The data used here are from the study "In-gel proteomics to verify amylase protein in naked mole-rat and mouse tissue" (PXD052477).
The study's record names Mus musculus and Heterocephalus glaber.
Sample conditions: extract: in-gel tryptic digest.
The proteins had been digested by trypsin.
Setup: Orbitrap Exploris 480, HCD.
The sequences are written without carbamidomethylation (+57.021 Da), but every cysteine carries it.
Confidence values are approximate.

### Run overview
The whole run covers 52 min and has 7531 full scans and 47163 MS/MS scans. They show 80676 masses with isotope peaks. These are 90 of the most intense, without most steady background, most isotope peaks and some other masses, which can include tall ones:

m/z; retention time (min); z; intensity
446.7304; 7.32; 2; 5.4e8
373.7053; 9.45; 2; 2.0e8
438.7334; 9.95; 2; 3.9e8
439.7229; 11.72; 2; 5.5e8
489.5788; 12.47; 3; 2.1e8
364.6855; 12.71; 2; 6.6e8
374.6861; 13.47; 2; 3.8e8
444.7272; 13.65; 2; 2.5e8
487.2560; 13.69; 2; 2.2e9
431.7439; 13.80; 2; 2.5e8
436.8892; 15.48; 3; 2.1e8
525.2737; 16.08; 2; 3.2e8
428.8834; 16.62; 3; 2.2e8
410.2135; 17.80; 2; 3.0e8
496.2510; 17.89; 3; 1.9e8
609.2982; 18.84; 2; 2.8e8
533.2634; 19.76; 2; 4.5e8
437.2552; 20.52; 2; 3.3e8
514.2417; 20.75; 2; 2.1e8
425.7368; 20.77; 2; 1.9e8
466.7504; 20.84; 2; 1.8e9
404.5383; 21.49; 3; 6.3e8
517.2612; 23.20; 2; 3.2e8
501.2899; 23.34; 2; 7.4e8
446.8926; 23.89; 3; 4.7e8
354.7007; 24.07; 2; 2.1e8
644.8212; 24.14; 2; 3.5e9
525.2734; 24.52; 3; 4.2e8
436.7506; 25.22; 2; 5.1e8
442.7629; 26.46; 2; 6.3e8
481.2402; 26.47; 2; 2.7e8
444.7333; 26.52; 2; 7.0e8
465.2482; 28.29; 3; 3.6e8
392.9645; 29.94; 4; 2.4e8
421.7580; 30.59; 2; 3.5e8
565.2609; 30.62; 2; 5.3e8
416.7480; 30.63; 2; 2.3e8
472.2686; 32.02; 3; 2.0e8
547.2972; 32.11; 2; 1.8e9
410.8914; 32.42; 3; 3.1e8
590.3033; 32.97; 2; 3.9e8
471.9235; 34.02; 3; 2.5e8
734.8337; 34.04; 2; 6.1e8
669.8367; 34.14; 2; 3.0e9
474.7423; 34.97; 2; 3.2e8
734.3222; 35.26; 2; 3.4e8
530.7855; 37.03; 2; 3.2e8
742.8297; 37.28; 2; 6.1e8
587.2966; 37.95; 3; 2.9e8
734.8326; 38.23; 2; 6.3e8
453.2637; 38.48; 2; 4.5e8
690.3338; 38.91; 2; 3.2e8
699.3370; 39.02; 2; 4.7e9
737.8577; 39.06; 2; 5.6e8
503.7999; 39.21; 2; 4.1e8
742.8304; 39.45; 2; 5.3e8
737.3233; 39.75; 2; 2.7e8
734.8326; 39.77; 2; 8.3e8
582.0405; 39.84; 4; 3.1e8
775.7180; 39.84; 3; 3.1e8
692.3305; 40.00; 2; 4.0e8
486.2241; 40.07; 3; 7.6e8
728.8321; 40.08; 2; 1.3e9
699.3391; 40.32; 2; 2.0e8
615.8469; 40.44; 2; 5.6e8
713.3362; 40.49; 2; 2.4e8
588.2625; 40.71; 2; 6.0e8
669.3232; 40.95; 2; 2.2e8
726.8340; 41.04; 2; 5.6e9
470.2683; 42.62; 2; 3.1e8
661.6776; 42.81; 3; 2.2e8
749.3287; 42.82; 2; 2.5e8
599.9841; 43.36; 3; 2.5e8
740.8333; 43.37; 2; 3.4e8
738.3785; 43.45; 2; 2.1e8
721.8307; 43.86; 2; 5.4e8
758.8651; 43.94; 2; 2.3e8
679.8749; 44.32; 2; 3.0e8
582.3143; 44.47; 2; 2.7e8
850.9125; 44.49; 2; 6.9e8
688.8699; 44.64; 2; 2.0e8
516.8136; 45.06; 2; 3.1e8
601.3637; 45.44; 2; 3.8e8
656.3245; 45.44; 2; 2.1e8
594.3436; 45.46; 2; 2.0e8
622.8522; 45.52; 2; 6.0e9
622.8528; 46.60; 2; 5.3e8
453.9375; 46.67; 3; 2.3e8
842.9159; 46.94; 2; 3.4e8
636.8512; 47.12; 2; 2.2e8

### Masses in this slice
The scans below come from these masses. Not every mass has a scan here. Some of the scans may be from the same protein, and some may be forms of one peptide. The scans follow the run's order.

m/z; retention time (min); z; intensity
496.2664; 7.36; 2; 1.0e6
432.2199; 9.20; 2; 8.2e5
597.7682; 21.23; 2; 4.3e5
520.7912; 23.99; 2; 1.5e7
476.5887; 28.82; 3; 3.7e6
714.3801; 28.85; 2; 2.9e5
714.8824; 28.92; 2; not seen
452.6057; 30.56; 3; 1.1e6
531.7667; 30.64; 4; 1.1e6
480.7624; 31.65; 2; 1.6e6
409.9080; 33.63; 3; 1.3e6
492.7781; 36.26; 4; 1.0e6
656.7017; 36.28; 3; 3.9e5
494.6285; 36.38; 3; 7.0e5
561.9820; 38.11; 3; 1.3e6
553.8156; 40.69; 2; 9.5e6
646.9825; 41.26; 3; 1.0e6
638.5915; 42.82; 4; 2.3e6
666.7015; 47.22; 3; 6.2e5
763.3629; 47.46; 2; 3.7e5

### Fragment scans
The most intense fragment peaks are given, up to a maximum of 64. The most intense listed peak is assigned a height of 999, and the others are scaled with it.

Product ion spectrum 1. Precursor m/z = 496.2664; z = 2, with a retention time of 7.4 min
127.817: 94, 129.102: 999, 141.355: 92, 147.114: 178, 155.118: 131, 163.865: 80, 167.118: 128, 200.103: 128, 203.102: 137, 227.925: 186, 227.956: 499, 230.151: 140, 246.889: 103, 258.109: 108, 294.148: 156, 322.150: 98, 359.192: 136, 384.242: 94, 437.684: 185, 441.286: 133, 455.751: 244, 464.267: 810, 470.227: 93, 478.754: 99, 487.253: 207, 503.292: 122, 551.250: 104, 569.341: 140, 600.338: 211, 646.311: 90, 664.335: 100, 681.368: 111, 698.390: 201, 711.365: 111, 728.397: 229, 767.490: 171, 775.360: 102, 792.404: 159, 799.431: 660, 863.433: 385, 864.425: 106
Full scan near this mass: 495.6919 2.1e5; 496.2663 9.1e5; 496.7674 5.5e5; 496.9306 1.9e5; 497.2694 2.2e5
Peaks accounted for: y1-H2O 129.10, y1 147.11, y2-CH4SO 230.15, y2 294.15, y3-CH4SO 359.19, b4 441.29, precursor-CH4SO^2+ 464.27, precursor-H2O^2+ 487.25, y4 551.25, b5 569.34, y5-CH4SO 600.34, y5-H2O 646.31, y5 664.34, b6-NH3 681.37, b6 698.39, y6-CH4SO 728.40, y6-NH3 775.36, y6 792.40, y7-CH4SO 799.43, y7 863.43
Candidates, best first:
1. KAQIQEM(ox)K 0.99

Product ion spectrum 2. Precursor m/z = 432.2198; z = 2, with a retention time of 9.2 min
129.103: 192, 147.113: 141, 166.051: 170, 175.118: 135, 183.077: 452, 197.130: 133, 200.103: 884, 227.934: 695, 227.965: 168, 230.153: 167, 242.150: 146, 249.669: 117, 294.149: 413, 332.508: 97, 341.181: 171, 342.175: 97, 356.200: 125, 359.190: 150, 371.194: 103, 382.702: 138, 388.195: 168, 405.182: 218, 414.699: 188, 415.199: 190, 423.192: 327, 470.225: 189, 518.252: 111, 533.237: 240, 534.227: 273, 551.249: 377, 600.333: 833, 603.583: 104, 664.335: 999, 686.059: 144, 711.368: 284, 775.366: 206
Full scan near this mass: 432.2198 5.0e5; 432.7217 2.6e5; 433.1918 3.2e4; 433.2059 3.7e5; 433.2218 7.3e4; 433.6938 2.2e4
Relative to scan 1, the neutral mass is about 128.09 Da lighter. Shared peaks include that scan's y1, y2, y4 and y5.
Peaks accounted for: y1-H2O 129.10, y1 147.11, b2-NH3 183.08, b2 200.10, int. QI 242.15, y2 294.15, int. IQE 371.19, y3-H2O 405.18, y3 423.19, y4-H2O 533.24, y4-NH3 534.23, y4 551.25, y5-CH4SO 600.33, y5 664.34, y6-NH3 775.37
Candidates, best first:
1. AQIQEM(ox)K 0.95

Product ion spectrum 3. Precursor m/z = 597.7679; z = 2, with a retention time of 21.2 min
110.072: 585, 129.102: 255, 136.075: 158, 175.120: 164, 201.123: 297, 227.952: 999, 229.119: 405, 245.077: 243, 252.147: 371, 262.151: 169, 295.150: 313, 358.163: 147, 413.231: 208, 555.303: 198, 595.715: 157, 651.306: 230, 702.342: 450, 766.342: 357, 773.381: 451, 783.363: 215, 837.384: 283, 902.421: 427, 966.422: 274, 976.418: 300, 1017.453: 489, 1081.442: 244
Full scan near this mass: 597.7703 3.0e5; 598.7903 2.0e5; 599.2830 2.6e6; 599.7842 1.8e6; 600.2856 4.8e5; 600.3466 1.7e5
Peaks accounted for: y1 175.12, a2 201.12, b2 229.12, y2 262.15, b3 358.16, y5 651.31, y6-CH4SO 702.34, y6 766.34, y7-CH4SO 773.38, y7 837.38, y8-CH4SO 902.42, y8 966.42, y9-CH4SO 1017.45, y9 1081.44
Candidates, best first:
1. LDEADEM(ox)LSR 0.99

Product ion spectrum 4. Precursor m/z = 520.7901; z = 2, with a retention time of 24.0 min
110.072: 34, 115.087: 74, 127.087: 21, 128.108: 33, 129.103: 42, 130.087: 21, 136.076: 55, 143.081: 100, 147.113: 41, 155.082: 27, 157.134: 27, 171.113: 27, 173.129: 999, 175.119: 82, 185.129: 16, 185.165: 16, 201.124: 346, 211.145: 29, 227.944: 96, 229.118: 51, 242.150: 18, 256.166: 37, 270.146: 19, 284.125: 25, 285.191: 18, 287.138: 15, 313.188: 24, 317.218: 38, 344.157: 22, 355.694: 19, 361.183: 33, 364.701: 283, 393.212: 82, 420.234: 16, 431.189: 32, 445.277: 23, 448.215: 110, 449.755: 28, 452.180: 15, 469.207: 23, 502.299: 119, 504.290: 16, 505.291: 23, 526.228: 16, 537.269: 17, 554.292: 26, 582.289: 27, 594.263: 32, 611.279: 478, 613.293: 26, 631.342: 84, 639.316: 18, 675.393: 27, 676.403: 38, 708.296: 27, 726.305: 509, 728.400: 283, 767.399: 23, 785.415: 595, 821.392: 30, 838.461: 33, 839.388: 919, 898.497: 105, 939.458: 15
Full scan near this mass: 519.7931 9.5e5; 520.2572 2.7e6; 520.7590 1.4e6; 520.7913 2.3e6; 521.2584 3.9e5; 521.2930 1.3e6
Peaks accounted for: a2 115.09, y1-H2O 129.10, y1-NH3 130.09, b2 143.08, y1 147.11, int. ALG 242.15, b3 256.17, int. GPE 284.13, a4 285.19, b4 313.19, y3 317.22, y7-H2O^2+ 355.69, y7^2+ 364.70, y8^2+ 393.21, y4 445.28, y9^2+ 449.76, int. PEGQG 469.21, y5 502.30, int. PEGQGI 582.29, y6 631.34, y7 728.40, y8-H2O 767.40, y8 785.42, y9 898.50
Candidates, best first:
1. AALGPEGQGIK 0.99
Further peaks fit a co-eluting peptide: TVIDYSGER, charge 2, m/z 520.26; its peaks: y1 175.12, b2 201.12, y3 361.18, y4 448.22, y5 611.28, y6 726.31, y7 839.39

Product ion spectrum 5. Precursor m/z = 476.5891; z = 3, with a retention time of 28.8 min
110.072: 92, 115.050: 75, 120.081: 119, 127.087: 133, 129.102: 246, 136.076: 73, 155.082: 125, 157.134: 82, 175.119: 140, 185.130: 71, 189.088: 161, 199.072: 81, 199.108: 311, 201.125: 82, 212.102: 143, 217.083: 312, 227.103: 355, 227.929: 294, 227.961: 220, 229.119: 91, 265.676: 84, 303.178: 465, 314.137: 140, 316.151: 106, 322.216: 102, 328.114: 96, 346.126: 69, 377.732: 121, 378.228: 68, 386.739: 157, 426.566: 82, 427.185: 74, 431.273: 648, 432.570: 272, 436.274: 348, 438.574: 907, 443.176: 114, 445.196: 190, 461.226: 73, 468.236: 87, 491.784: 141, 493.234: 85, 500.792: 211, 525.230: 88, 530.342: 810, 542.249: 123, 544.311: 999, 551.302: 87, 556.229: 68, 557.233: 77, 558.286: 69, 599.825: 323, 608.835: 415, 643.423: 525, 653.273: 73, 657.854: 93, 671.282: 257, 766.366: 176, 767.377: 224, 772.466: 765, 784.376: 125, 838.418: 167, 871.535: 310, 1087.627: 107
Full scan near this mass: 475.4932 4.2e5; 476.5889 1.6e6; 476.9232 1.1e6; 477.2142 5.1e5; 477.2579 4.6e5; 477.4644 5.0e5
Peaks accounted for: b2 115.05, int. GP-CO 127.09, int. GP 155.08, y1 175.12, int. ES-CO 189.09, int. ES-H2O 199.07, int. PE-CO 199.11, int. EV-CO 201.13, b3 212.10, int. ES 217.08, int. PE 227.10, int. EV 229.12, y5^2+ 265.68, y3 303.18, int. PES 314.14, int. SEV 316.15, y6^2+ 322.22, int. ESE-H2O 328.11, int. ESE 346.13, y7-H2O^2+ 377.73, y7-NH3^2+ 378.23, y7^2+ 386.74, y4 431.27, y8^2+ 436.27, y12^3+ 438.57, int. PESE 443.18, int. ESEV 445.20, y9-H2O^2+ 491.78, y9^2+ 500.79, y5 530.34, int. PESEV 542.25, y10^2+ 544.31, y11-H2O^2+ 599.83, y11^2+ 608.84, y6 643.42, y7 772.47, y8 871.54, y10 1087.63
Candidates, best first:
1. GGPESEVEIVKGAR 0.99

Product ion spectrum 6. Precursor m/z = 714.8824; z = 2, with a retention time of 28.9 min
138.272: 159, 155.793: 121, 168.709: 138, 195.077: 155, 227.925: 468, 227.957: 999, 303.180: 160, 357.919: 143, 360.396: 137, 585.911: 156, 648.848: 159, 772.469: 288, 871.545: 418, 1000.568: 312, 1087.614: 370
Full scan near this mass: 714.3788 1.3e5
Peaks accounted for: y3 303.18, y12-NH3^2+ 648.85, y7 772.47, y8 871.55, y9 1000.57, y10 1087.61
Candidates, best first:
1. GGPESEVEIVKGAR via the M+1 peak 0.90

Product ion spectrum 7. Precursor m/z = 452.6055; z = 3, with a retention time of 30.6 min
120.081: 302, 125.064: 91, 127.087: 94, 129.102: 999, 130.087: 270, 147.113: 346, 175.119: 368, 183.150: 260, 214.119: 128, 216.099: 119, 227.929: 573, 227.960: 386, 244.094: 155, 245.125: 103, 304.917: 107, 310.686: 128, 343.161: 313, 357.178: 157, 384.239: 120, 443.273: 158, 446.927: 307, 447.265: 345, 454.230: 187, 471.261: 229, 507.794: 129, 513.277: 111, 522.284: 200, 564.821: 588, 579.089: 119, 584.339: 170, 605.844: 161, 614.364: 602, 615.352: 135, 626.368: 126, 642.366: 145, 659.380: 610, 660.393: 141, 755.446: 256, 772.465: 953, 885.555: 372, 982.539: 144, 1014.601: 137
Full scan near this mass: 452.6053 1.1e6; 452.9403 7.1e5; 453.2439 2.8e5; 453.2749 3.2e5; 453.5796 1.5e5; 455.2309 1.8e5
Peaks accounted for: y1-H2O 129.10, y1-NH3 130.09, y1 147.11, int. VN 214.12, int. NE-CO 216.10, int. NE 244.09, int. VNE 343.16, int. NEI 357.18, y7^2+ 443.27, precursor-NH3^3+ 446.93, precursor-NH3^3+ isotope 447.27, b4-NH3 454.23, b4 471.26, y8^2+ 507.79, int. NRLE 513.28, y9^2+ 564.82, b5 584.34, y10-NH3^2+ 605.84, y10^2+ 614.36, y5-NH3 642.37, y5 659.38, y6-NH3 755.45, y6 772.47, y7 885.56, y8 1014.60
Candidates, best first:
1. KVNEILNRLEK 0.99

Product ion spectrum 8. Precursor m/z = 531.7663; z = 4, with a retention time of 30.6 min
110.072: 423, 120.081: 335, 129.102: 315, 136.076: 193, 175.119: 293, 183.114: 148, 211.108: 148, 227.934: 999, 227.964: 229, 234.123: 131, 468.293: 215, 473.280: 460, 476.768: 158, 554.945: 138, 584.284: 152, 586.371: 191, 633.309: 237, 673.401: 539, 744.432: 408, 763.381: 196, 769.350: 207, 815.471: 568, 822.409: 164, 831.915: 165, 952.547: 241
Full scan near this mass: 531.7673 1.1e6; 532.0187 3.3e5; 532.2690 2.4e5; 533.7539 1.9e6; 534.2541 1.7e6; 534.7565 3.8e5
Peaks accounted for: H immonium 110.07, F immonium 120.08, Y immonium 136.08, y1 175.12, b2-NH3 211.11, y4 473.28, y9^2+ 476.77, y15^3+ 554.95, y5 586.37, y6 673.40, y7 744.43, y14^2+ 763.38, y8 815.47, y15^2+ 831.92, y9 952.55
Candidates, best first:
1. LNFSHGSHEYHAASIANIR 0.99

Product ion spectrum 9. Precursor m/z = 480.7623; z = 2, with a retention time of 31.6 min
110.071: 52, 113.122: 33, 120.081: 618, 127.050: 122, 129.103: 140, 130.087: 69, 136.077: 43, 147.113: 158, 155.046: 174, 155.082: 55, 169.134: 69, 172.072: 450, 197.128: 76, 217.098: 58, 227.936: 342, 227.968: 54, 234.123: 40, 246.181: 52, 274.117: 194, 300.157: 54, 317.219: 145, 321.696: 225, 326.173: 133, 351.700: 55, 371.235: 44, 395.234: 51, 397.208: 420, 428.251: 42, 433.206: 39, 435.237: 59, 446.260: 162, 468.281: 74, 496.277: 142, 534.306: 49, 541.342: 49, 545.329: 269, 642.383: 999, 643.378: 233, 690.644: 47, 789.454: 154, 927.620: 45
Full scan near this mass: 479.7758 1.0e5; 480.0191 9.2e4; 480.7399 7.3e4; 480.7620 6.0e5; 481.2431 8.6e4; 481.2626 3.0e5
Peaks accounted for: F immonium 120.08, y1-H2O 129.10, y1-NH3 130.09, y1 147.11, b2-NH3 155.05, int. PV-CO 169.13, b2 172.07, int. PV 197.13, y2 246.18, int. VEA 300.16, y3 317.22, y6^2+ 321.70, int. PVE 326.17, y7^2+ 395.23, int. PVEA 397.21, y4-H2O 428.25, y4 446.26, int. PVEAV 496.28, y5 545.33, y6 642.38, y7 789.45
Candidates, best first:
1. GNFPVEAVK 0.99

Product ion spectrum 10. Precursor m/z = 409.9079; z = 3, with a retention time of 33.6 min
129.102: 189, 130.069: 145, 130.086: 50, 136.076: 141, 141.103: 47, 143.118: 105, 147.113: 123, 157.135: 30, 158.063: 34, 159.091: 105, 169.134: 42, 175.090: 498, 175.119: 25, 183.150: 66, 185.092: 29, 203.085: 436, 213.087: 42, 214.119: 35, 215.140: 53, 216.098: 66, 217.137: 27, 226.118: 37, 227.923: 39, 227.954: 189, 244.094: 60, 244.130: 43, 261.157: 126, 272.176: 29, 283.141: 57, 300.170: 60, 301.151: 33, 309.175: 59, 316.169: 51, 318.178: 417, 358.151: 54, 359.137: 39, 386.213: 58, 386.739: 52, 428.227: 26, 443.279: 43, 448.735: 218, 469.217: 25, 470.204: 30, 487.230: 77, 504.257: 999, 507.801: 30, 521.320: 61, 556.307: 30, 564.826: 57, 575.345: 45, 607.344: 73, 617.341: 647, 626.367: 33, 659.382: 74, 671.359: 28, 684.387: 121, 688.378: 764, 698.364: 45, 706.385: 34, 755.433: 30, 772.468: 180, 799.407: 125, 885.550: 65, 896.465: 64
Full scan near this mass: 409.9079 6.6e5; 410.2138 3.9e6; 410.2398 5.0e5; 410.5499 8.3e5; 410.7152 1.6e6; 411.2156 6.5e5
Relative to scan 7, this peptide measures about 128.09 Da lighter. The peaks in common include scan 7's y1, y5, y6, y7, y7^2+, y8^2+ and y9^2+.
Peaks accounted for: y1-H2O 129.10, y2-NH3^2+ 130.07, y1-NH3 130.09, y1 147.11, b2 214.12, y6^2+ 386.74, y7^2+ 443.28, y8^2+ 507.80, y9-NH3^2+ 556.31, y9^2+ 564.83, y5 659.38, y6-NH3 755.43, y6 772.47, y7 885.55
Candidates, best first:
1. VNEILNRLEK 0.90
Further peaks fit a co-eluting peptide: MAIWGNK, charge 2, m/z 410.21; its peaks: b2 203.09, y2 261.16, b3 316.17, y3 318.18, y4 504.26, y5 617.34, y6 688.38

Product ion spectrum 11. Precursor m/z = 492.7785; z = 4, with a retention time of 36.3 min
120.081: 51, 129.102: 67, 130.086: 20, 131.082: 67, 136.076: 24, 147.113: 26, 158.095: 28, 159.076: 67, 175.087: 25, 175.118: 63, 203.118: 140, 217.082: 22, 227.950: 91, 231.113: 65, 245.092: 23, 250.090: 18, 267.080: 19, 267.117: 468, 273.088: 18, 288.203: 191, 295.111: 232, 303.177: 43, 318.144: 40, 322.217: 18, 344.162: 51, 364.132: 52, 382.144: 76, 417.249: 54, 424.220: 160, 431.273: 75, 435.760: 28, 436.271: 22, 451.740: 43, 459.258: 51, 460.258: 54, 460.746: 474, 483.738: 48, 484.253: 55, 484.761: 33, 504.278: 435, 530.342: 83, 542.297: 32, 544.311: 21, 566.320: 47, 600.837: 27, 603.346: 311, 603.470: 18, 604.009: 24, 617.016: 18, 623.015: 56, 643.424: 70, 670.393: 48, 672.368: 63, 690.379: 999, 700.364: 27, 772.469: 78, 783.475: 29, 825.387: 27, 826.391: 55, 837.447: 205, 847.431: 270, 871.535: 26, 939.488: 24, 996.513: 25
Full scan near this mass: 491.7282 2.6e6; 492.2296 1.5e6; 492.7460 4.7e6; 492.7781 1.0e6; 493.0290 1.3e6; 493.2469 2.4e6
Compared with scan 5, this peptide measures about 540.34 Da heavier. Recurring here: that scan's y4, y5, y6, y6^2+, y7, y8, y8^2+ and y10^2+.
Peaks accounted for: a2 131.08, y1-NH3 158.10, b2 159.08, y1 175.12, y3 303.18, y6^2+ 322.22, y4 431.27, y8^2+ 436.27, b10^2+ 484.76, y5 530.34, y10^2+ 544.31, y16^3+ 566.32, y17^3+ 604.01, y18^3+ 623.02, y6 643.42, y7 772.47, y8 871.54
Candidates, best first:
1. TGILRGGPESEVEIVKGAR 0.90
Further peaks fit a co-eluting peptide: M(ox)FSVSELR, charge 2, m/z 492.75; its peaks: y2 288.20, b2 295.11, b3 382.14, y4 504.28, y5 603.35, y6 690.38, y7 837.45

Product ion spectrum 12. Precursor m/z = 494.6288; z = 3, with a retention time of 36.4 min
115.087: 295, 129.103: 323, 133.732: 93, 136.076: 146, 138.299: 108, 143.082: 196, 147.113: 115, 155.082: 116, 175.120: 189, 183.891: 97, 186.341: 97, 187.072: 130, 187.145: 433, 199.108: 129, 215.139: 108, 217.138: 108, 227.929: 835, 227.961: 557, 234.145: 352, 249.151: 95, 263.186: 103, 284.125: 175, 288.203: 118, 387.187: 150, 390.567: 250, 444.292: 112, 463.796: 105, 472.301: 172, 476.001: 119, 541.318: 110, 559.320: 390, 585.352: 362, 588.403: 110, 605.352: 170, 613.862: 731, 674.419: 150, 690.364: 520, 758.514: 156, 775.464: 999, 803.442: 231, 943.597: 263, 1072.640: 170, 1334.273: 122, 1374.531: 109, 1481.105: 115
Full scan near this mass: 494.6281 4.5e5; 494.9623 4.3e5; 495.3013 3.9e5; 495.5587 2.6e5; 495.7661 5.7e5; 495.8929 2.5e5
Against scan 4, the neutral mass is about 441.30 Da heavier. The peaks in common include scan 4's b2 and y1. Shifted by that mass, divided by the ion's charge: scan 4's y3 to 758.51 (y7 here), y5 to 943.60 (y9 here), y6 to 1072.64 (y10 here), y7^2+ to 585.35 (y11^2+ here), y8^2+ to 613.86 (y12^2+ here).
Peaks accounted for: a2 115.09, y1-H2O 129.10, b2 143.08, y1 147.11, y2 234.15, int. GPE 284.13, y9^2+ 472.30, b12-H2O^2+ 559.32, y11^2+ 585.35, y5 588.40, y12-NH3^2+ 605.35, y12^2+ 613.86, y7 758.51, y9 943.60, y10 1072.64
Candidates, best first:
1. AALGPEGQGIKIISK 0.99

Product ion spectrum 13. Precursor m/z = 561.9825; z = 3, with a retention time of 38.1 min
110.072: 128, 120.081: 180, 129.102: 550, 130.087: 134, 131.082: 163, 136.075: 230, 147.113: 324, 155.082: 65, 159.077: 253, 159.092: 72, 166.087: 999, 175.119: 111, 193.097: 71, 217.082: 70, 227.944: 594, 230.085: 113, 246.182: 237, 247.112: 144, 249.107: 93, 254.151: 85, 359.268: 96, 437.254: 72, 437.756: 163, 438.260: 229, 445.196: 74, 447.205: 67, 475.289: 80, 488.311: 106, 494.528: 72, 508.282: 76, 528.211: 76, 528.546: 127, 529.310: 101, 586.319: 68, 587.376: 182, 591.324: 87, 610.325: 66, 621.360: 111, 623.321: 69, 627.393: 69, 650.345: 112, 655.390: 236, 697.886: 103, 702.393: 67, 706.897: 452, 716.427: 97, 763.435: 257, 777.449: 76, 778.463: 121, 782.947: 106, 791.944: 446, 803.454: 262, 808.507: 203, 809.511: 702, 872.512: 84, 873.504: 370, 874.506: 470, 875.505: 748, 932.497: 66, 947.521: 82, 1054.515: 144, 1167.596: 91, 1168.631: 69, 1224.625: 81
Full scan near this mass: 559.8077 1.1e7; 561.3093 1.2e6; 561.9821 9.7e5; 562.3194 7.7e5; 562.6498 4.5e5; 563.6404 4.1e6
Relative to scan 11, the neutral mass is about 284.16 Da lighter. The peaks in common include scan 11's b2. Moved by the same mass: scan 11's y4 to 147.11 (y1 here), y5 to 246.18 (y2 here), y6 to 359.27 (y3 here), y7 to 488.31 (y4 here), y8 to 587.38 (y5 here).
Peaks accounted for: y1-H2O 129.10, y1-NH3 130.09, a2 131.08, y1 147.11, b2 159.08, y2 246.18, b3-H2O 254.15, y3 359.27, int. ESEV 445.20, y4 488.31, y5 587.38, a7 627.39, y12^2+ 650.35, b7 655.39, y13-H2O^2+ 697.89, y13^2+ 706.90, y6 716.43, y14^2+ 763.44, y15-H2O^2+ 782.95, y15^2+ 791.94, y7 803.45, y8 932.50
Candidates, best first:
1. TGILRGGPESEVEIVK 0.99

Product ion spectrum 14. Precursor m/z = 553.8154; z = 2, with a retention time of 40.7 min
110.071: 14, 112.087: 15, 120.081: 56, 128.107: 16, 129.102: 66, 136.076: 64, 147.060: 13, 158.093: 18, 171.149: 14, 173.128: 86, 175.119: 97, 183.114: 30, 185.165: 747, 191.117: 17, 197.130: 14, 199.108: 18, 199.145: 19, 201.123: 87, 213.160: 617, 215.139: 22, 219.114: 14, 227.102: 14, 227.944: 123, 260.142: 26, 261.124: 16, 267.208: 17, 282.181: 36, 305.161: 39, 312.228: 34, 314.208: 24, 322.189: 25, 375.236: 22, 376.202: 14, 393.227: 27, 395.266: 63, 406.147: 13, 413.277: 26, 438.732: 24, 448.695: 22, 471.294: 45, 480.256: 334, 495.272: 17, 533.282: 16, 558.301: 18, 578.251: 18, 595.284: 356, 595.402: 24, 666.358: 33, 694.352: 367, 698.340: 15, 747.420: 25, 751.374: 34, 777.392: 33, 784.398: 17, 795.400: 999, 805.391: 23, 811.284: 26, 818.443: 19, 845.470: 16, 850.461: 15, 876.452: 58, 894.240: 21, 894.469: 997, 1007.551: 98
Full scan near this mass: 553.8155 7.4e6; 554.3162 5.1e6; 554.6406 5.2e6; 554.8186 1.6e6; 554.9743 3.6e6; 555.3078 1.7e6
Peaks accounted for: R-NH3 immonium 112.09, F immonium 120.08, y1-NH3 158.09, int. VT-CO 173.13, y1 175.12, int. VT-H2O 183.11, a2 185.17, int. AF-CO 191.12, int. VT 201.12, b2 213.16, int. AF 219.11, y2-NH3 305.16, b3 312.23, int. LVT 314.21, y2 322.19, y3-NH3 376.20, y3 393.23, b4-H2O 395.27, b4 413.28, y8-H2O^2+ 438.73, y4 480.26, y9-H2O^2+ 495.27, y5 595.28, y6 694.35, y7-H2O 777.39, y7 795.40, y8-H2O 876.45, y8 894.47, y9 1007.55
Candidates, best first:
1. VLVTVDSAFR 0.99

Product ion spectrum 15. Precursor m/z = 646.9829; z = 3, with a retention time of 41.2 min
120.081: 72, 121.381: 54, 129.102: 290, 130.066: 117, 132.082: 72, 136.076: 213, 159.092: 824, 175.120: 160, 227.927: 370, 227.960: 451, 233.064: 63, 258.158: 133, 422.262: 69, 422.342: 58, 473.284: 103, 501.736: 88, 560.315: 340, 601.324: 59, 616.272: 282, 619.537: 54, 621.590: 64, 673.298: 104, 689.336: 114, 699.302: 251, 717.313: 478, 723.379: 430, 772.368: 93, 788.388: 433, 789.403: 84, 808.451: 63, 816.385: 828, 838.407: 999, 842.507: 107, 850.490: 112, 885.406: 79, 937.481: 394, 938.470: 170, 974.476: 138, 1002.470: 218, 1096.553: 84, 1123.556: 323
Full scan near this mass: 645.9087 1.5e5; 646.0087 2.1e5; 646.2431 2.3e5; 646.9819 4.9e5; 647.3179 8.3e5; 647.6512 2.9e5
Peaks accounted for: Y immonium 136.08, W immonium 159.09, y1 175.12, b2 258.16, y4 473.28, b9^2+ 501.74, y5 560.32, b6 616.27, b7-H2O 699.30, b7 717.31, y6 723.38, a8 788.39, b8 816.39, y7 838.41, y8 937.48, a9 974.48, b9 1002.47, y9 1123.56
Candidates, best first:
1. TRGDADTVWVDYSNIAR 0.99

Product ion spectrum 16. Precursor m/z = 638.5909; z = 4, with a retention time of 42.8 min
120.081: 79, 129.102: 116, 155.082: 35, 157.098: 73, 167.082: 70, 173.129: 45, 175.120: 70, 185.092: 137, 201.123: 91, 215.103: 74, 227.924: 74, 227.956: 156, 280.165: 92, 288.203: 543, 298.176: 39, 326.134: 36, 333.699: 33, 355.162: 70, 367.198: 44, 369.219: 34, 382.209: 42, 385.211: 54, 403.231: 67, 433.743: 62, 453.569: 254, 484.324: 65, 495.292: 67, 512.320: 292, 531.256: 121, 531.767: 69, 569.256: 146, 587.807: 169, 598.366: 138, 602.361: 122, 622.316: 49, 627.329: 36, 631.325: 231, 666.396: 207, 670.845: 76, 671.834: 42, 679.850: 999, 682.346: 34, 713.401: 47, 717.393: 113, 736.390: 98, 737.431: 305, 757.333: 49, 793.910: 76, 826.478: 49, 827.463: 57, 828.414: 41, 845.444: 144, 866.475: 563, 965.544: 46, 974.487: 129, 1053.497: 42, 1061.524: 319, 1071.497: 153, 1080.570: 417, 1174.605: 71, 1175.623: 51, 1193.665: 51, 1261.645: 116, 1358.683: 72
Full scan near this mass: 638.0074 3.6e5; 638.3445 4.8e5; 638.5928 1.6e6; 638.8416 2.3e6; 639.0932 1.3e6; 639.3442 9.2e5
Peaks accounted for: int. GV-CO 129.10, int. PG 155.08, int. GV 157.10, int. PS-H2O 167.08, int. SL-CO 173.13, y1 175.12, int. PS 185.09, int. SL 201.12, int. VD 215.10, int. LPS-H2O 280.17, y2 288.20, int. LPS 298.18, b7^2+ 333.70, int. PGAE 355.16, b8^2+ 369.22, b4-NH3 382.21, int. PSLS 385.21, y3 403.23, b9^2+ 433.74, y12^3+ 453.57, a5 484.32, b5-NH3 495.29, b5 512.32, y9^2+ 531.26, int. PGAEVD 569.26, y10^2+ 587.81, y5 602.36, y11-H2O^2+ 622.32, y11^2+ 631.33, b7 666.40, y12-H2O^2+ 670.85, y12^2+ 679.85, y6 717.39, y13^2+ 736.39, b8 737.43, y14^2+ 793.91, y7-NH3 828.41, y7 845.44, b9 866.48, b10 965.54, y8 974.49, y9 1061.52, b11 1080.57, y10 1174.61, b12 1193.67, y11 1261.65, y12 1358.68
Candidates, best first:
1. KGVNLPGAEVDLPSLSEQDAKDLR 0.99

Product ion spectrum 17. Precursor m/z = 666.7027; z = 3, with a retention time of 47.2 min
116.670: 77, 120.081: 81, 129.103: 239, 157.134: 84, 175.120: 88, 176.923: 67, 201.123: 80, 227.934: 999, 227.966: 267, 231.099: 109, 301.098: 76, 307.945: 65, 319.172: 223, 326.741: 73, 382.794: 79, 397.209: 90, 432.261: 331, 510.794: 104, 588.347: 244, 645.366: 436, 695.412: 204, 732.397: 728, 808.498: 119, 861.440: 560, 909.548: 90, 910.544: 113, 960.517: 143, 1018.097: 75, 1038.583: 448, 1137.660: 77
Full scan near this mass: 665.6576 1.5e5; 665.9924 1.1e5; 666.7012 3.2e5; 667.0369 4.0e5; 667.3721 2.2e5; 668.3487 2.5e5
Peaks accounted for: y1 175.12, int. TE 231.10, y3 319.17, int. IGPE 397.21, y4 432.26, b10-H2O^2+ 510.79, y6 588.35, y7 645.37, b7 695.41, y8 732.40, b8 808.50, y9 861.44, b9 909.55, y10 960.52, b10 1038.58, b11 1137.66
Candidates, best first:
1. KIGPEGLLTEVESGGVLGSR 0.99

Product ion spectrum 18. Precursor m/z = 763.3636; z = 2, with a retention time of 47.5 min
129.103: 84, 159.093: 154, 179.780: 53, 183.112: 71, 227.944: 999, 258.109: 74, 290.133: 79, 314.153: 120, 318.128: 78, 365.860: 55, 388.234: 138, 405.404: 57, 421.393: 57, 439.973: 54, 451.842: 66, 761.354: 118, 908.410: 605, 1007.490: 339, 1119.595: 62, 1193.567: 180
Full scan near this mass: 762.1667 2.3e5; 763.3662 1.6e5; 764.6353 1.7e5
Peaks accounted for: none made
Candidates, best first: unidentified

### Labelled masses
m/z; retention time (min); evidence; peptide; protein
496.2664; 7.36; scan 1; KAQIQEM(ox)K; Ccdc25
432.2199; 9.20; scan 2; AQIQEM(ox)K; Ccdc25
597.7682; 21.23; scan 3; LDEADEM(ox)LSR; Eif4a1 (or a close relative)
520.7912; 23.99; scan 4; AALGPEGQGIK; Pklr
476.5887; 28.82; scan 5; GGPESEVEIVKGAR; Pklr
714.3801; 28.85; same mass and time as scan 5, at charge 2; GGPESEVEIVKGAR; Pklr
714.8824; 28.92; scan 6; GGPESEVEIVKGAR via the M+1 peak; Pklr
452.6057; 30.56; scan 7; KVNEILNRLEK; Ccdc25
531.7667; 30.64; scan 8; LNFSHGSHEYHAASIANIR; Pklr
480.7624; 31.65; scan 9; GNFPVEAVK; Pklr
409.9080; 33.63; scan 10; VNEILNRLEK; Ccdc25
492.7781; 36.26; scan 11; TGILRGGPESEVEIVKGAR; Pklr
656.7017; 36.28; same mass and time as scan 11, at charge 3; TGILRGGPESEVEIVKGAR; Pklr
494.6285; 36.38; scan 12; AALGPEGQGIKIISK; Pklr
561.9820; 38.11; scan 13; TGILRGGPESEVEIVK; Pklr
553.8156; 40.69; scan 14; VLVTVDSAFR; Pklr
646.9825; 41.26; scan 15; TRGDADTVWVDYSNIAR; Pklr
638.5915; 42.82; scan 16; KGVNLPGAEVDLPSLSEQDAKDLR; Pklr
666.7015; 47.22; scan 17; KIGPEGLLTEVESGGVLGSR; Pklr
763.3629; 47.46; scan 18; not assigned; -

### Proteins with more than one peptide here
- Scans 1, 2, 7 and 10: 4 peptides of Coiled-coil domain-containing protein 25 (Ccdc25, Q78PG9, Mus musculus). These scans cover residues 125-135 and 160-167 of its 208 residues.
- Scans 4, 5, 6, 8, 9, 11, 12, 13, 14, 15, 16 and 17: 11 peptides of Pyruvate kinase (Pklr, A0AAX6SAD4, Heterocephalus glaber). These scans cover residues 190-208, 237-282, 303-346, 372-386 and 484-492 of its 703 residues.